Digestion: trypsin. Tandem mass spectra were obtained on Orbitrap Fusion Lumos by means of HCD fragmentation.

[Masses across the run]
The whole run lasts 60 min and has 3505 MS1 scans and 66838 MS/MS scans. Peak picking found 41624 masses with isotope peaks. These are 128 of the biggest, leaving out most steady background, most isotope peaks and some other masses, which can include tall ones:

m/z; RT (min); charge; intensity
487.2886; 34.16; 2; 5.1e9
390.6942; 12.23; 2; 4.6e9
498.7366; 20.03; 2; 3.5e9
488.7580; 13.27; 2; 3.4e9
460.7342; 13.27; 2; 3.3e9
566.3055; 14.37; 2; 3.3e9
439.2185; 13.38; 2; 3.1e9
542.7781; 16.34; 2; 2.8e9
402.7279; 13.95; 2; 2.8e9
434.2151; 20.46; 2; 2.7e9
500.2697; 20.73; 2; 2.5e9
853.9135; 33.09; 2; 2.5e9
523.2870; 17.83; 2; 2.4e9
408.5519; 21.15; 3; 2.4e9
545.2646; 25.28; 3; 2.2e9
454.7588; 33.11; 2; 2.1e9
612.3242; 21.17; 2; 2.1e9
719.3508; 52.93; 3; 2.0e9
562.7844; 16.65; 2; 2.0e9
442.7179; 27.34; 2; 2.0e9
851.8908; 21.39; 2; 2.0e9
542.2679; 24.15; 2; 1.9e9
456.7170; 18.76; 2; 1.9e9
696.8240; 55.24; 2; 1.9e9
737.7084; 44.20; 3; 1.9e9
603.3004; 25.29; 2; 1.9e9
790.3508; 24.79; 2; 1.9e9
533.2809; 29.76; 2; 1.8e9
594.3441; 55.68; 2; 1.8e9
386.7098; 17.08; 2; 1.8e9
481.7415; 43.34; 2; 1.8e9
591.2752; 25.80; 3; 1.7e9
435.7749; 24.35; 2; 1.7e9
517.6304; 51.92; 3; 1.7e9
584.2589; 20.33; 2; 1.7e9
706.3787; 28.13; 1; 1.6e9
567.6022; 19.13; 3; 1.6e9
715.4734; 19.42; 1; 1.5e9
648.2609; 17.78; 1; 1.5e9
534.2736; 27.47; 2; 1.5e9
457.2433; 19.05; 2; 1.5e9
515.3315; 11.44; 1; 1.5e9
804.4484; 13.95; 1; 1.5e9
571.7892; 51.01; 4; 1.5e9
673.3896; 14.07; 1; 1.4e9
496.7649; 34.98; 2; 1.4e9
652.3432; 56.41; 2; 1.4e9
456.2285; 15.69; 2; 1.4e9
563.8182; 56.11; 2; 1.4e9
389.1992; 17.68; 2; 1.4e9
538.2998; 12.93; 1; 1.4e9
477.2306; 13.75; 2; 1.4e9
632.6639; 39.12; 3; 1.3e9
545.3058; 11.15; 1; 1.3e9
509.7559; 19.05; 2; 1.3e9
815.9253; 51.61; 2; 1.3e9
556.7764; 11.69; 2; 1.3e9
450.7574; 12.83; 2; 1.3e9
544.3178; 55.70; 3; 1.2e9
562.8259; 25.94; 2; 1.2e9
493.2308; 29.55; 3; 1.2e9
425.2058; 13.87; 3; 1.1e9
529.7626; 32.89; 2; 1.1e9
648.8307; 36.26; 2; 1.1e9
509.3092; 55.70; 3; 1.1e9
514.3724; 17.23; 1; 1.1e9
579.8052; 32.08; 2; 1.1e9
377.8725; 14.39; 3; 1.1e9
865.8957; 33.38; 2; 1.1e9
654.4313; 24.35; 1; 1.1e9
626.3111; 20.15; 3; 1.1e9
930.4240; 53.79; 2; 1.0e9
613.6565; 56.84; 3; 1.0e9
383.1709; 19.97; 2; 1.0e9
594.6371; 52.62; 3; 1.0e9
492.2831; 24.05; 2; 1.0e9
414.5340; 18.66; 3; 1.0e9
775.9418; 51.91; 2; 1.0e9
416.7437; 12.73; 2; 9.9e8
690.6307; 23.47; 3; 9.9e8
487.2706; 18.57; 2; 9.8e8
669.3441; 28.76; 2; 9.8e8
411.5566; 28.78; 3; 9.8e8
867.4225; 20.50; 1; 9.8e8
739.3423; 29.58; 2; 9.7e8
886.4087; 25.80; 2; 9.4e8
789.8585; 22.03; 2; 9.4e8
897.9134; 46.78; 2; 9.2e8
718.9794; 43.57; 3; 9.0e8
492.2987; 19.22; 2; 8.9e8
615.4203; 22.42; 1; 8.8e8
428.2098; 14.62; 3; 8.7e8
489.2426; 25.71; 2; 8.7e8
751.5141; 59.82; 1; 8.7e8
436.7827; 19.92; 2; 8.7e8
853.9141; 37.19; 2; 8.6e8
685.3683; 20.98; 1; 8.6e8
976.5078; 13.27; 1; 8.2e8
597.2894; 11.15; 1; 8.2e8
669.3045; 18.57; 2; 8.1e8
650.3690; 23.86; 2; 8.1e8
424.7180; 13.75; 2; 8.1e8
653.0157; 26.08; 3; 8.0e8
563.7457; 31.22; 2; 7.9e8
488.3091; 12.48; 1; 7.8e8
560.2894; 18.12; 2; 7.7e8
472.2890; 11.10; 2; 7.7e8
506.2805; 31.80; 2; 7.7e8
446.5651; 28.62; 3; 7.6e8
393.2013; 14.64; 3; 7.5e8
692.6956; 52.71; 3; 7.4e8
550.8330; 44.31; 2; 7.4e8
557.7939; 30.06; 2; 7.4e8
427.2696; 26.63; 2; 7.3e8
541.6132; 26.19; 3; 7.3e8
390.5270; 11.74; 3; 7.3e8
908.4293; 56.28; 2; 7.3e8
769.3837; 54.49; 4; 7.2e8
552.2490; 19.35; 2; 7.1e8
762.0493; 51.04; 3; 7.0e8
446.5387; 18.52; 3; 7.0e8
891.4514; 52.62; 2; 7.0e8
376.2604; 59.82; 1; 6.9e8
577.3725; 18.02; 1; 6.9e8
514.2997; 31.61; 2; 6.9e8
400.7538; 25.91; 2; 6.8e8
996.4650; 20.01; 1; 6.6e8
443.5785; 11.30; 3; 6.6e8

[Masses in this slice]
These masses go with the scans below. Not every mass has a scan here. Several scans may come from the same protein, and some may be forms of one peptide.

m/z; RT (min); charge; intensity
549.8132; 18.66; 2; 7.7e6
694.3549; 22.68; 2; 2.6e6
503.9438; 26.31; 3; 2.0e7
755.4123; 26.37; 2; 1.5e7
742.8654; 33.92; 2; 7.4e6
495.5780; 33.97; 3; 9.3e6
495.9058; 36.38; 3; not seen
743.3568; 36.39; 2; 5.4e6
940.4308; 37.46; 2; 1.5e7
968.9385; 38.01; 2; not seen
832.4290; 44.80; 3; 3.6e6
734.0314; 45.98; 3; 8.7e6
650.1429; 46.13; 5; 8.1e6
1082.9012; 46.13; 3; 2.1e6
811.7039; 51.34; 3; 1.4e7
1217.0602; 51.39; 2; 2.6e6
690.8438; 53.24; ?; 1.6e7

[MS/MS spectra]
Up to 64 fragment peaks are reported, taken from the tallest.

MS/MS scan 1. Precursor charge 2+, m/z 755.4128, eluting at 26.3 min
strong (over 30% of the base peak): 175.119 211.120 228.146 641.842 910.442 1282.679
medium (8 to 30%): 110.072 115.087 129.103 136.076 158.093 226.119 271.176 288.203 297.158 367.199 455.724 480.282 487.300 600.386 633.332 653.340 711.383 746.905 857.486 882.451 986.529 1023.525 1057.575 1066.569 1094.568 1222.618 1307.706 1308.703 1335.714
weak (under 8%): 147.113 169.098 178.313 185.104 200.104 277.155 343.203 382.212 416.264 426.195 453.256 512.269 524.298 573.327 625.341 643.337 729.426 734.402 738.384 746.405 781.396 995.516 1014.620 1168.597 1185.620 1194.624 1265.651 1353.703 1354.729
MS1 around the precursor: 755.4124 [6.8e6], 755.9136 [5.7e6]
Proposed peptide: ARPQAEQELAQLR
Match confidence: very strong
Assigned peaks:
1282.679,y11
211.120,b2-NH3
175.119,y1
228.146,b2
641.842,y11^2
910.442,b8
1057.575,y9
226.119,internal-PQ
600.386,y5
1094.568,b10
1222.618,b11
857.486,y7
746.905,precursor-NH3^2
653.340,b6
1023.525,b9
271.176,y2-NH3
1335.714,b12
711.383,y12-NH3^2
455.724,b8^2
633.332,y11-NH3^2
986.529,y8
1308.703,a12 iso1
1307.706,a12
158.093,y1-NH3
882.451,a8
297.158,internal-PQA
487.300,y4
1066.569,a10
288.203,y2
512.269,b9^2
1194.624,a11
746.405,precursor-H2O^2
1168.597,y10-NH3
781.396,b7
625.341,a6
729.426,y6
416.264,y3
453.256,b4
1185.620,y10
1265.651,y11-NH3
524.298,b5
200.104,internal-QA

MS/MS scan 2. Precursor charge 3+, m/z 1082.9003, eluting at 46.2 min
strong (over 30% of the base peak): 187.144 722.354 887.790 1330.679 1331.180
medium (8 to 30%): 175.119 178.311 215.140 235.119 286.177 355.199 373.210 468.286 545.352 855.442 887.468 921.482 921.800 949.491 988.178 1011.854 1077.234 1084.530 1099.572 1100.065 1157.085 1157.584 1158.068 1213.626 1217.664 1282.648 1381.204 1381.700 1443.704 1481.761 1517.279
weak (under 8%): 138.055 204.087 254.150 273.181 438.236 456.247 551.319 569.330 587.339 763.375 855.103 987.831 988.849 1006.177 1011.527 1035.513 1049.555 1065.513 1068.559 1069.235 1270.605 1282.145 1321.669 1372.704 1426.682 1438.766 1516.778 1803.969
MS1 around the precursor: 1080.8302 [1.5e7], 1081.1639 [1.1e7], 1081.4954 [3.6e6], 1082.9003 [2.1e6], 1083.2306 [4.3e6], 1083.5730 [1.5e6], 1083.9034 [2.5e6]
Proposed peptide: TIASLTPHLDKGDILIDGGNTYYQDTIRR
Match confidence: very strong
Assigned peaks:
1331.180,y23^2 iso1
1330.679,y23^2
187.144,a2
722.354,y12^2
1381.700,y24^2 iso1
1100.065,y19^2 iso1
215.140,b2
1157.584,y20^2 iso1
1517.279,y27^2 iso1
1011.854,y27^3 iso1
1077.234,precursor-NH3^3
1443.704,y12
1099.572,y19^2
355.199,b4-H2O
1213.626,y21^2
175.119,y1
1282.648,y22^2 iso1
373.210,b4
1217.664,b12-NH3
235.119,internal-PH
949.491,y16^2
1157.085,y20^2
545.352,y4
1381.204,y24^2
286.177,b3
468.286,b5-H2O
1516.778,y27^2
1035.513,y18^2
1011.527,y27^3
1426.682,y12-NH3
1049.555,b10
1372.704,y24-NH3^2
587.339,b6
569.330,b6-H2O
1321.669,y23-H2O^2
1282.145,y22^2
1803.969,b17
273.181,y4^2

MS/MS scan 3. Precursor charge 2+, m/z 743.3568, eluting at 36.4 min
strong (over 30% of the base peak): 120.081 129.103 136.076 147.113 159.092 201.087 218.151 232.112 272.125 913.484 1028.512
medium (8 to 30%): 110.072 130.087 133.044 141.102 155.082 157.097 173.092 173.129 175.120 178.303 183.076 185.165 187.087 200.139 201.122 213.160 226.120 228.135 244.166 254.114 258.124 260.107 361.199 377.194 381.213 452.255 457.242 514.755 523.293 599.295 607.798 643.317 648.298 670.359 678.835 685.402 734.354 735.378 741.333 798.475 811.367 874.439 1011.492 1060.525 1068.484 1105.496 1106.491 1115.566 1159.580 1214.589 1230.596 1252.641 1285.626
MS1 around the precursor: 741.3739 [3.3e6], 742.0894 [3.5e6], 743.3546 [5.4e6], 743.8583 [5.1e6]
Proposed peptide: EAAWN(deam)DKFAAYAK
Match confidence: very strong
Assigned peaks:
1028.512,y9
159.092,immonium W
129.103,y1-H2O
136.076,immonium Y
147.113,y1
201.087,b2
913.484,y8
272.125,b3
120.081,immonium F
218.151,y2
1214.589,y10
130.087,y1-NH3
173.092,a2
607.798,y10^2
734.354,precursor-H2O^2
643.317,y11^2
670.359,y6
523.293,y5
381.213,y3
201.122,y2-NH3
514.755,y9^2
452.255,y4
254.114,b3-H2O
457.242,y8^2
678.835,y12^2
200.139,y2-H2O
1106.491,b10 iso1
183.076,b2-H2O
1285.626,y11
258.124,internal-AW
1105.496,b10
1011.492,y9-NH3

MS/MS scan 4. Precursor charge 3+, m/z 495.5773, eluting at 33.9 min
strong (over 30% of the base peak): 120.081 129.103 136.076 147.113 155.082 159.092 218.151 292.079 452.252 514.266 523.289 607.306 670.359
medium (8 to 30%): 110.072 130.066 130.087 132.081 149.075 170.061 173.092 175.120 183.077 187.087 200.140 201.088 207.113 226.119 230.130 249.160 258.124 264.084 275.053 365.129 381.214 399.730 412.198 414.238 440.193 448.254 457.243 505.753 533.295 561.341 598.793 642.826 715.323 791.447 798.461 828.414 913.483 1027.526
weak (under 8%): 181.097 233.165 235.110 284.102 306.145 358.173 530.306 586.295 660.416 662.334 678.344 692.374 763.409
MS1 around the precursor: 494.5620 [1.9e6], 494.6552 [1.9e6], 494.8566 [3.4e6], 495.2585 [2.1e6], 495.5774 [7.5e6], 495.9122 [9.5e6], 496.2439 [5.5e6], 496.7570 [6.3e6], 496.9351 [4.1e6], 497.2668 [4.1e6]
Against scan 3, the neutral mass is about 0.99 Da lighter. Recurring here: scan 3's y1, y2, y3, y4, y5, y6, y8 and y8^2. Shifted by that mass, divided by the ion's charge: scan 3's y9 to 1027.526, y9^2 to 514.266, y10^2 to 607.306, y11^2 to 642.826, y12^2 to 678.344.
Proposed peptide: EAAWNDKFAAYAK
Match confidence: very strong
Assigned peaks:
159.092,immonium W
120.081,immonium F
136.076,immonium Y
129.103,y1-H2O
514.266,y9^2
670.359,y6
607.306,y10^2
147.113,y1
523.289,y5
218.151,y2
452.252,y4
642.826,y11^2
173.092,a2
381.214,y3
130.087,y1-NH3
183.077,b2-H2O
258.124,internal-AW
230.130,internal-AW-CO
1027.526,y9
598.793,y10-NH3^2
505.753,y9-NH3^2
798.461,y7
913.483,y8
440.193,b4-H2O
457.243,y8^2
201.088,b2
200.140,y2-H2O
399.730,y7^2
207.113,internal-AY-CO
306.145,internal-AAY
358.173,internal-NDK
235.110,internal-AY
678.344,y12^2

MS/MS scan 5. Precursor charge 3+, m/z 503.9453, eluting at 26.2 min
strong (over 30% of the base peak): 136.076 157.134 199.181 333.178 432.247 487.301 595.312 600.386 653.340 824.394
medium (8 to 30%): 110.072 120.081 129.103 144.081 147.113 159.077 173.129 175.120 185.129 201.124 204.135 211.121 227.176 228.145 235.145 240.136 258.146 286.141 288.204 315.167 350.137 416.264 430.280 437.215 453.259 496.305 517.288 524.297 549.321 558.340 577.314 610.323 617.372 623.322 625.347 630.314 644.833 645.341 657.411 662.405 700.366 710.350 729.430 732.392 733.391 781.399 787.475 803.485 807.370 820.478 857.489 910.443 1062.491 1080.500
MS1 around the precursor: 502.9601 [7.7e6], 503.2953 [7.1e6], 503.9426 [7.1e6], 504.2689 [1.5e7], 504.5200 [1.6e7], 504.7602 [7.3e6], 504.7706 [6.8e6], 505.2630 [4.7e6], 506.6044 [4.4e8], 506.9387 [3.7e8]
The same neutral mass as scan 1, in a different charge state and at about the same time. The peaks in common include that scan's b8, y1, y2, y3, y4, y5, y6 and y7.
Proposed peptide: ARPQAEQELAQLR
Match confidence: very strong
Assigned peaks:
487.301,y4
600.386,y5
653.340,b6
729.430,y6
524.297,b5
175.120,y1
910.443,b8
453.259,b4
416.264,y3
781.399,b7
211.121,b2-NH3
857.489,y7
496.305,a5
228.145,b2
625.347,a6
288.204,y2

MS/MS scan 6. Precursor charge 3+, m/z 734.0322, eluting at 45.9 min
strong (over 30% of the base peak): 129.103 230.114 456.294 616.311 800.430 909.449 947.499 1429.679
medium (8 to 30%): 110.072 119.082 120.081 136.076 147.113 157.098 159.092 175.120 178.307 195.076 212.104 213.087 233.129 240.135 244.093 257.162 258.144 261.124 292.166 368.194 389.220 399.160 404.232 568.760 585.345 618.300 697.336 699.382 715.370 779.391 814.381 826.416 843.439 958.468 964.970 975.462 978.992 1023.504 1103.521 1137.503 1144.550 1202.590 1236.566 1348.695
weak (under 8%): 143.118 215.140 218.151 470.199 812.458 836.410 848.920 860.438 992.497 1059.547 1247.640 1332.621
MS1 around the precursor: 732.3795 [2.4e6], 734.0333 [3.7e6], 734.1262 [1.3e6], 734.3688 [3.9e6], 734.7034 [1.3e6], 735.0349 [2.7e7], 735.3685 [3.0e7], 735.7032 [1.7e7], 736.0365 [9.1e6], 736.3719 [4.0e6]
Proposed peptide: QGETLWHTSNVFTNEPALR
Match confidence: very strong
Assigned peaks:
800.430,y7
947.499,y8
456.294,y4
120.081,immonium F
699.382,y6
159.092,immonium W
1137.503,b10-NH3
110.072,immonium H
175.120,y1
1236.566,b11-NH3
568.760,b10-H2O^2
697.336,b6-H2O
585.345,y5
1348.695,y12
618.300,b11-H2O^2
836.410,y14^2
1247.640,y11

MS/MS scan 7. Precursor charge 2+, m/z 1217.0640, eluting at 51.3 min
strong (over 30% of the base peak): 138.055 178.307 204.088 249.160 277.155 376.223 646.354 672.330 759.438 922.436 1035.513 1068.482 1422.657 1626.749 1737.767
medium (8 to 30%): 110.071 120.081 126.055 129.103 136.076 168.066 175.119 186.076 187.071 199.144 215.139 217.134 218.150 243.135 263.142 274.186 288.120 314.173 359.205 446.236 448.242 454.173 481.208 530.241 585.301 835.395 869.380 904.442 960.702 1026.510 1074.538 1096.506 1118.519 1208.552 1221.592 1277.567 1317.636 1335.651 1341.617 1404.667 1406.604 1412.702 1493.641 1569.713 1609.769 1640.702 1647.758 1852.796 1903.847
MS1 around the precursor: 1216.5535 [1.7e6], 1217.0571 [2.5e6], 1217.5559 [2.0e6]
Proposed peptide: LETGEYNGFSNWISYSHTEAK
Match confidence: strong
Assigned peaks:
922.436,y8
672.330,y6
1422.657,y12
1626.749,y14
1035.513,y9
136.076,immonium Y
1493.641,b13-H2O
243.135,b2
448.242,y4
288.120,internal-ETG
1221.592,y10
1569.713,y13
110.071,immonium H
1335.651,y11
585.301,y5
835.395,y7
1208.552,precursor-NH3^2
1404.667,y12-H2O
129.103,y1-H2O
120.081,immonium F
215.139,a2
1903.847,y16
218.150,y2
530.241,b5
1317.636,y11-H2O

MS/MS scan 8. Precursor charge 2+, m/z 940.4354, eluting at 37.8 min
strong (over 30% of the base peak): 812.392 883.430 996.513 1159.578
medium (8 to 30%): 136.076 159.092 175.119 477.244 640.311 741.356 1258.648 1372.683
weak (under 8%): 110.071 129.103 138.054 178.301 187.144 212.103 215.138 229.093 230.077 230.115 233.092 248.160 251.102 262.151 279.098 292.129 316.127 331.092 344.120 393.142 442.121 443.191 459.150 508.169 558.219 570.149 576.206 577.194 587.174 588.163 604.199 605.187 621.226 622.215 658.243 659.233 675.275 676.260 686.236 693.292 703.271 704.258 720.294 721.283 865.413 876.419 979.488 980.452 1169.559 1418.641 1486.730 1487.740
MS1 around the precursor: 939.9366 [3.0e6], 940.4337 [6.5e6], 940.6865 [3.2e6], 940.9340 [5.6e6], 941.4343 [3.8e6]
Proposed peptide: YDNNDVYLAATYSQSR
Match confidence: moderate
Next best: YDNDNVYLAATYSQSR, very weak
The peaks leave doubt about the order of one residue pair.
Assigned peaks for the leading candidate:
1159.578,y10
883.430,y8
996.513,y9
812.392,y7
136.076,immonium Y
1258.648,y11
741.356,y6
640.311,y5
477.244,y4
175.119,y1
605.187,b5-NH3
704.258,b6-NH3
721.283,b6
279.098,b2
344.120,internal-DNN
604.199,b5-H2O
703.271,b6-H2O
229.093,internal-NN
622.215,b5
393.142,b3
230.077,internal-DN
262.151,y2
443.191,internal-NNDV
979.488,y9-NH3
251.102,a2
459.150,internal-DNND
865.413,y8-H2O

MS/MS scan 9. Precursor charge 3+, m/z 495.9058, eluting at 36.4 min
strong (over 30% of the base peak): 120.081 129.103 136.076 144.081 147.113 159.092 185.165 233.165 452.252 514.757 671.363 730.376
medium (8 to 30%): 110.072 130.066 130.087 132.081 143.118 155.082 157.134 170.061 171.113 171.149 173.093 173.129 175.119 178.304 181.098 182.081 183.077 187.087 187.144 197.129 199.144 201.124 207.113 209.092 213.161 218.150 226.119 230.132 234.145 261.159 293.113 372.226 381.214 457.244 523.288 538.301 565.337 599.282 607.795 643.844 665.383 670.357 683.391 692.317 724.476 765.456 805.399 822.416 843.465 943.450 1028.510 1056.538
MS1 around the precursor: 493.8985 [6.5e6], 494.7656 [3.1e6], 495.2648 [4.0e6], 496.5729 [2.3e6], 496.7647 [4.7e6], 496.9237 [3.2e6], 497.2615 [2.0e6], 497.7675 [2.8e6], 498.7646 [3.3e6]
Same neutral mass as scan 3, at another charge and at about the same time. Recurring here: that scan's y3, y4, y5, y6, y8^2, y9, y9^2 and y10^2.
Proposed peptide: EAAWN(deam)DKFAAYAK
Match confidence: very strong
Assigned peaks:
129.103,y1-H2O
120.081,immonium F
159.092,immonium W
514.757,y9^2
147.113,y1
136.076,immonium Y
452.252,y4
670.357,y6
523.288,y5
130.087,y1-NH3
218.150,y2
1028.510,y9
607.795,y10^2
457.244,y8^2
381.214,y3
173.093,a2
599.282,y10-NH3^2
183.077,b2-H2O
201.124,y2-NH3

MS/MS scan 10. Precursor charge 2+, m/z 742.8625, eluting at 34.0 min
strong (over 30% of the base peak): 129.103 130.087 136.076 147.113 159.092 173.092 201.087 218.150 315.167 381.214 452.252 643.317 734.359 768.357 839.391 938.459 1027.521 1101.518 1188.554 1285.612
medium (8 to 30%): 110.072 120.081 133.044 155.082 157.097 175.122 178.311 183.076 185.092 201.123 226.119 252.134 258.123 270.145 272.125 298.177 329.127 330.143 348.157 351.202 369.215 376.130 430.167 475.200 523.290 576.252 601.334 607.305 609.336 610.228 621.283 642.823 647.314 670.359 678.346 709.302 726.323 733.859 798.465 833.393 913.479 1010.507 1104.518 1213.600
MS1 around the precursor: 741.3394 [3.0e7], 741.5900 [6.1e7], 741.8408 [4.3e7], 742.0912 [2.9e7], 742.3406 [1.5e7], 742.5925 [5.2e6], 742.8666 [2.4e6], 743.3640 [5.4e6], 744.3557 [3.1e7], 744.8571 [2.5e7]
The same neutral mass as scan 4, in a different charge state and at about the same time. Recurring here: scan 4's y4, y5, y6, y8, y9, y10^2, y11^2 and y12^2.
Proposed peptide: EAAWNDKFAAYAK
Match confidence: very strong
Assigned peaks:
159.092,immonium W
136.076,immonium Y
147.113,y1
1027.521,y9
218.150,y2
129.103,y1-H2O
201.087,b2
130.087,y1-NH3
734.359,precursor-H2O^2 iso1
173.092,a2
381.214,y3
452.252,y4
733.859,precursor-H2O^2
272.125,b3
670.359,y6
913.479,y8
120.081,immonium F
1213.600,y10
607.305,y10^2
642.823,y11^2
523.290,y5
183.076,b2-H2O
1104.518,b10
201.123,y2-NH3
258.123,internal-AW
678.346,y12^2

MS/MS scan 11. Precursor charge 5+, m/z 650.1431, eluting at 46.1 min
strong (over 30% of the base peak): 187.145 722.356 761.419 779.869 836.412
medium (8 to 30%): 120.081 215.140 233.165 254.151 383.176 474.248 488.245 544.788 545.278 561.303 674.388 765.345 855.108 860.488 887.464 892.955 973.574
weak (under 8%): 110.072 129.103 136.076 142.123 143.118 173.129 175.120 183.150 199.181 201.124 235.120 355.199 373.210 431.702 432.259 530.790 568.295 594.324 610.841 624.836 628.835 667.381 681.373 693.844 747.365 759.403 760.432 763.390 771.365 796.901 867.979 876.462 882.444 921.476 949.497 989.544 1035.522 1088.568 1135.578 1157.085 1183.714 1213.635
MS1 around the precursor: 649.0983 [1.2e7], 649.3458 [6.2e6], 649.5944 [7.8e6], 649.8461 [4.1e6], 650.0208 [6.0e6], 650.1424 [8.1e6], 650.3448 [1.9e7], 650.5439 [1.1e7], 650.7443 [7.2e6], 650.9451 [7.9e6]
The same neutral mass as scan 2, at another charge and at about the same time. The peaks in common include that scan's b2, b4, y1, y12^2, y16^2, y18^2, y20^2 and y21^2.
Proposed peptide: TIASLTPHLDKGDILIDGGNTYYQDTIRR
Match confidence: very strong
Assigned peaks:
187.145,a2
779.869,y13^2
836.412,y14^2
722.356,y12^2
215.140,b2
892.955,y15^2
887.464,y23^3
855.108,y22^3
235.120,internal-PH
373.210,b4
110.072,immonium H
175.120,y1
173.129,internal-SL-CO
201.124,internal-SL
949.497,y16^2
693.844,y11^2
1035.522,y18^2
1213.635,y21^2
1157.085,y20^2
136.076,immonium Y
355.199,b4-H2O
Probable second peptide in the scan: FSHQHQPLLVSLESLGR, charge 3, m/z 650.02; its peaks: y4 432.259, y5 561.303, y6 674.388, y7 761.419, b6 765.345, y8 860.488, y9 973.574, b9 1088.568, y11 1183.714

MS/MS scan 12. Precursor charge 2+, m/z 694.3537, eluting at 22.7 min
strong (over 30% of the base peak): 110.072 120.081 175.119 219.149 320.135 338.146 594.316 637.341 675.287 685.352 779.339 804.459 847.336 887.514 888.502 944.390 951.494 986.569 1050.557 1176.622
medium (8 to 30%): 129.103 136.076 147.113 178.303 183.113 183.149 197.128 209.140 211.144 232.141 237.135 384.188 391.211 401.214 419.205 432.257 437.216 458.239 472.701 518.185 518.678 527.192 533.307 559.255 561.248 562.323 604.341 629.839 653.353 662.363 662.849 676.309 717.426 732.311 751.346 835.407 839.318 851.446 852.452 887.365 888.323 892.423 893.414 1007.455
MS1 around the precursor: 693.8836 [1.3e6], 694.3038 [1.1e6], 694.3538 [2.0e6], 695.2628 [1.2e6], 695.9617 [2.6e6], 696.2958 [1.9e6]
Proposed peptide: EAHVM(ox)SLATSIGR
Match confidence: very strong
Assigned peaks:
338.146,b3
110.072,immonium H
175.119,y1
951.494,y9
594.316,y11^2
986.569,y10-CH4SO
804.459,y8
685.352,precursor-H2O^2
320.135,b3-H2O
1050.557,y10
604.341,y6
437.216,b4
717.426,y7
432.257,y4
232.141,y2
419.205,b4-H2O
533.307,y5
629.839,y12^2

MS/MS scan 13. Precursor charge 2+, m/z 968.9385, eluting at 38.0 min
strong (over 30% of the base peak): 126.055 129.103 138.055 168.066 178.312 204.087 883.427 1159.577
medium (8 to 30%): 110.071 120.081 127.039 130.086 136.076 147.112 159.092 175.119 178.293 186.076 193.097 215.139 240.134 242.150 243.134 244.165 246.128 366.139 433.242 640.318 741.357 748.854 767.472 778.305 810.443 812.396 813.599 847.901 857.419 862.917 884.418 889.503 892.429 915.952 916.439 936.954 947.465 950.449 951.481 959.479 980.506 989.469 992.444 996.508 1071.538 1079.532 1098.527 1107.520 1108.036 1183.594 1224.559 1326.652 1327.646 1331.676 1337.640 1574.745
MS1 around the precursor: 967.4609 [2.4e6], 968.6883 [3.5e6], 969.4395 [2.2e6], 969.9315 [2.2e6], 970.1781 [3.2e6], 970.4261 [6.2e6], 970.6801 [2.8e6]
Proposed peptide: (cam)-YDNNDVYLAATYSQSR
Match confidence: very weak
Next best: YDNND(cam)VYLAATYSQSR, very weak; YD(cam)NNDVYLAATYSQSR, very weak
Too few site-determining ions to place the modification firmly.
Assigned peaks for the leading candidate:
1159.577,y10
883.427,y8
175.119,y1
812.396,y7
136.076,immonium Y
996.508,y9
193.097,a1
778.305,b6
741.357,y6

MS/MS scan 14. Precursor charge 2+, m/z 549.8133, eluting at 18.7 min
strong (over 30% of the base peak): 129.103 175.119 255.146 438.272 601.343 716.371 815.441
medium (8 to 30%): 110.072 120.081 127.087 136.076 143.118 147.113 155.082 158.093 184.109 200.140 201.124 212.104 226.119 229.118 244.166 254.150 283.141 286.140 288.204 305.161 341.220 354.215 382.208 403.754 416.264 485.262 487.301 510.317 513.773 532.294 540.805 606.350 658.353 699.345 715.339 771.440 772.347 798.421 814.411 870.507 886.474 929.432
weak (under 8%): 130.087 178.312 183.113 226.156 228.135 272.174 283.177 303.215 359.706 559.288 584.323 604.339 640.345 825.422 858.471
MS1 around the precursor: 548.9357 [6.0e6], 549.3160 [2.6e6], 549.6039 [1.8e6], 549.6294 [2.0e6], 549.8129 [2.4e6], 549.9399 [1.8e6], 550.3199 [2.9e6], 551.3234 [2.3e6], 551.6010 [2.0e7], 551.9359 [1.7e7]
Proposed peptide: DIVLVTHSSK
Match confidence: strong
Assigned peaks:
129.103,y1-H2O
201.124,a2
110.072,immonium H
229.118,b2
147.113,y1
540.805,precursor-H2O^2
771.440,y7
870.507,y8
658.353,y6
130.087,y1-NH3
640.345,y6-H2O
559.288,y5

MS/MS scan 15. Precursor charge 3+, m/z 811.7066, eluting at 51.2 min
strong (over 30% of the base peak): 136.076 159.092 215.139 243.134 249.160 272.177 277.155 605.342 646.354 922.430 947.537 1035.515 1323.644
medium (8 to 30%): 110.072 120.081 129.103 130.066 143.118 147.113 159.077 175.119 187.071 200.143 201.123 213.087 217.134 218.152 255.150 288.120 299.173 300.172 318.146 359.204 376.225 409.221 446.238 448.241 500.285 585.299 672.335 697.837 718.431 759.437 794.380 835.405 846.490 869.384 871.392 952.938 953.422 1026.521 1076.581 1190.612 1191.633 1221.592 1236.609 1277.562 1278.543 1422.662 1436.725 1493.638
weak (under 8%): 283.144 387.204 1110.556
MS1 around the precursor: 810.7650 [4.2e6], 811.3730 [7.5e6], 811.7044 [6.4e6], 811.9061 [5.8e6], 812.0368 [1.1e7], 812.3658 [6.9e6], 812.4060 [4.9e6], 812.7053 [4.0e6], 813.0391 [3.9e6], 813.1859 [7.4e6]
Same neutral mass as scan 7, in a different charge state and at about the same time. The peaks in common include scan 7's y4, y5, y6, y7, y8, y9, y10 and y12.
Proposed peptide: LETGEYNGFSNWISYSHTEAK
Match confidence: very strong
Assigned peaks:
922.430,y8
136.076,immonium Y
159.092,immonium W
215.139,a2
243.134,b2
1035.515,y9
120.081,immonium F
110.072,immonium H
129.103,y1-H2O
672.335,y6
288.120,internal-ETG
835.405,y7
448.241,y4
1221.592,y10
218.152,y2
147.113,y1
201.123,y2-NH3
1422.662,y12
585.299,y5
Probable second peptide in the scan: WLSC(cam)ETQLPVSFR, charge 2, m/z 811.91; its peaks: y1 175.119, b2 300.172, b3 387.204, y3 409.221, y5 605.342, y6 718.431, y7 846.490, y8 947.537, y9 1076.581, y10 1236.609, y11 1323.644, y12 1436.725

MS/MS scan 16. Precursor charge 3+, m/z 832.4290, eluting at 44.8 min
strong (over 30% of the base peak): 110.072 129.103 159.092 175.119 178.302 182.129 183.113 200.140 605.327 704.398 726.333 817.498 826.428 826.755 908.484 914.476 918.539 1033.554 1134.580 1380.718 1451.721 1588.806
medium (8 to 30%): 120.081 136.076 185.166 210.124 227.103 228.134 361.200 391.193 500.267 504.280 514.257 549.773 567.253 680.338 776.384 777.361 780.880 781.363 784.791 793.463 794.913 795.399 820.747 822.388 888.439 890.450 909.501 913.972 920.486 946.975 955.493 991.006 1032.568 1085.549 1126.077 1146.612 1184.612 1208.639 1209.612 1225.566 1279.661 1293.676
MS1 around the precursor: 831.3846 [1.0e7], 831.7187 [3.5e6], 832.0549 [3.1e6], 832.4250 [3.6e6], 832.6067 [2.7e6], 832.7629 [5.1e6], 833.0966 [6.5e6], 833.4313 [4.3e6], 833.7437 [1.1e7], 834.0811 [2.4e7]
Proposed peptide: unidentified

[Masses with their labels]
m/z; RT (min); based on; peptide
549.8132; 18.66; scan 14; DIVLVTHSSK
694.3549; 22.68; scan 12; EAHVM(ox)SLATSIGR
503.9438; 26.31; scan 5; ARPQAEQELAQLR
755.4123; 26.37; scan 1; ARPQAEQELAQLR
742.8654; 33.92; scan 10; EAAWNDKFAAYAK
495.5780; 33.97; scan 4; EAAWNDKFAAYAK
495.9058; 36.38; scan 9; EAAWN(deam)DKFAAYAK
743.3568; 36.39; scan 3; EAAWN(deam)DKFAAYAK
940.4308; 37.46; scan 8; YDNNDVYLAATYSQSR (uncertain)
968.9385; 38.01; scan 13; (cam)-YDNNDVYLAATYSQSR (only a guess)
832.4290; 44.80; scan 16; no label
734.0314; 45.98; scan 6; QGETLWHTSNVFTNEPALR
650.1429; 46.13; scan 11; TIASLTPHLDKGDILIDGGNTYYQDTIRR
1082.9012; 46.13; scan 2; TIASLTPHLDKGDILIDGGNTYYQDTIRR
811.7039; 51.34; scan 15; LETGEYNGFSNWISYSHTEAK
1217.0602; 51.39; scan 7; LETGEYNGFSNWISYSHTEAK
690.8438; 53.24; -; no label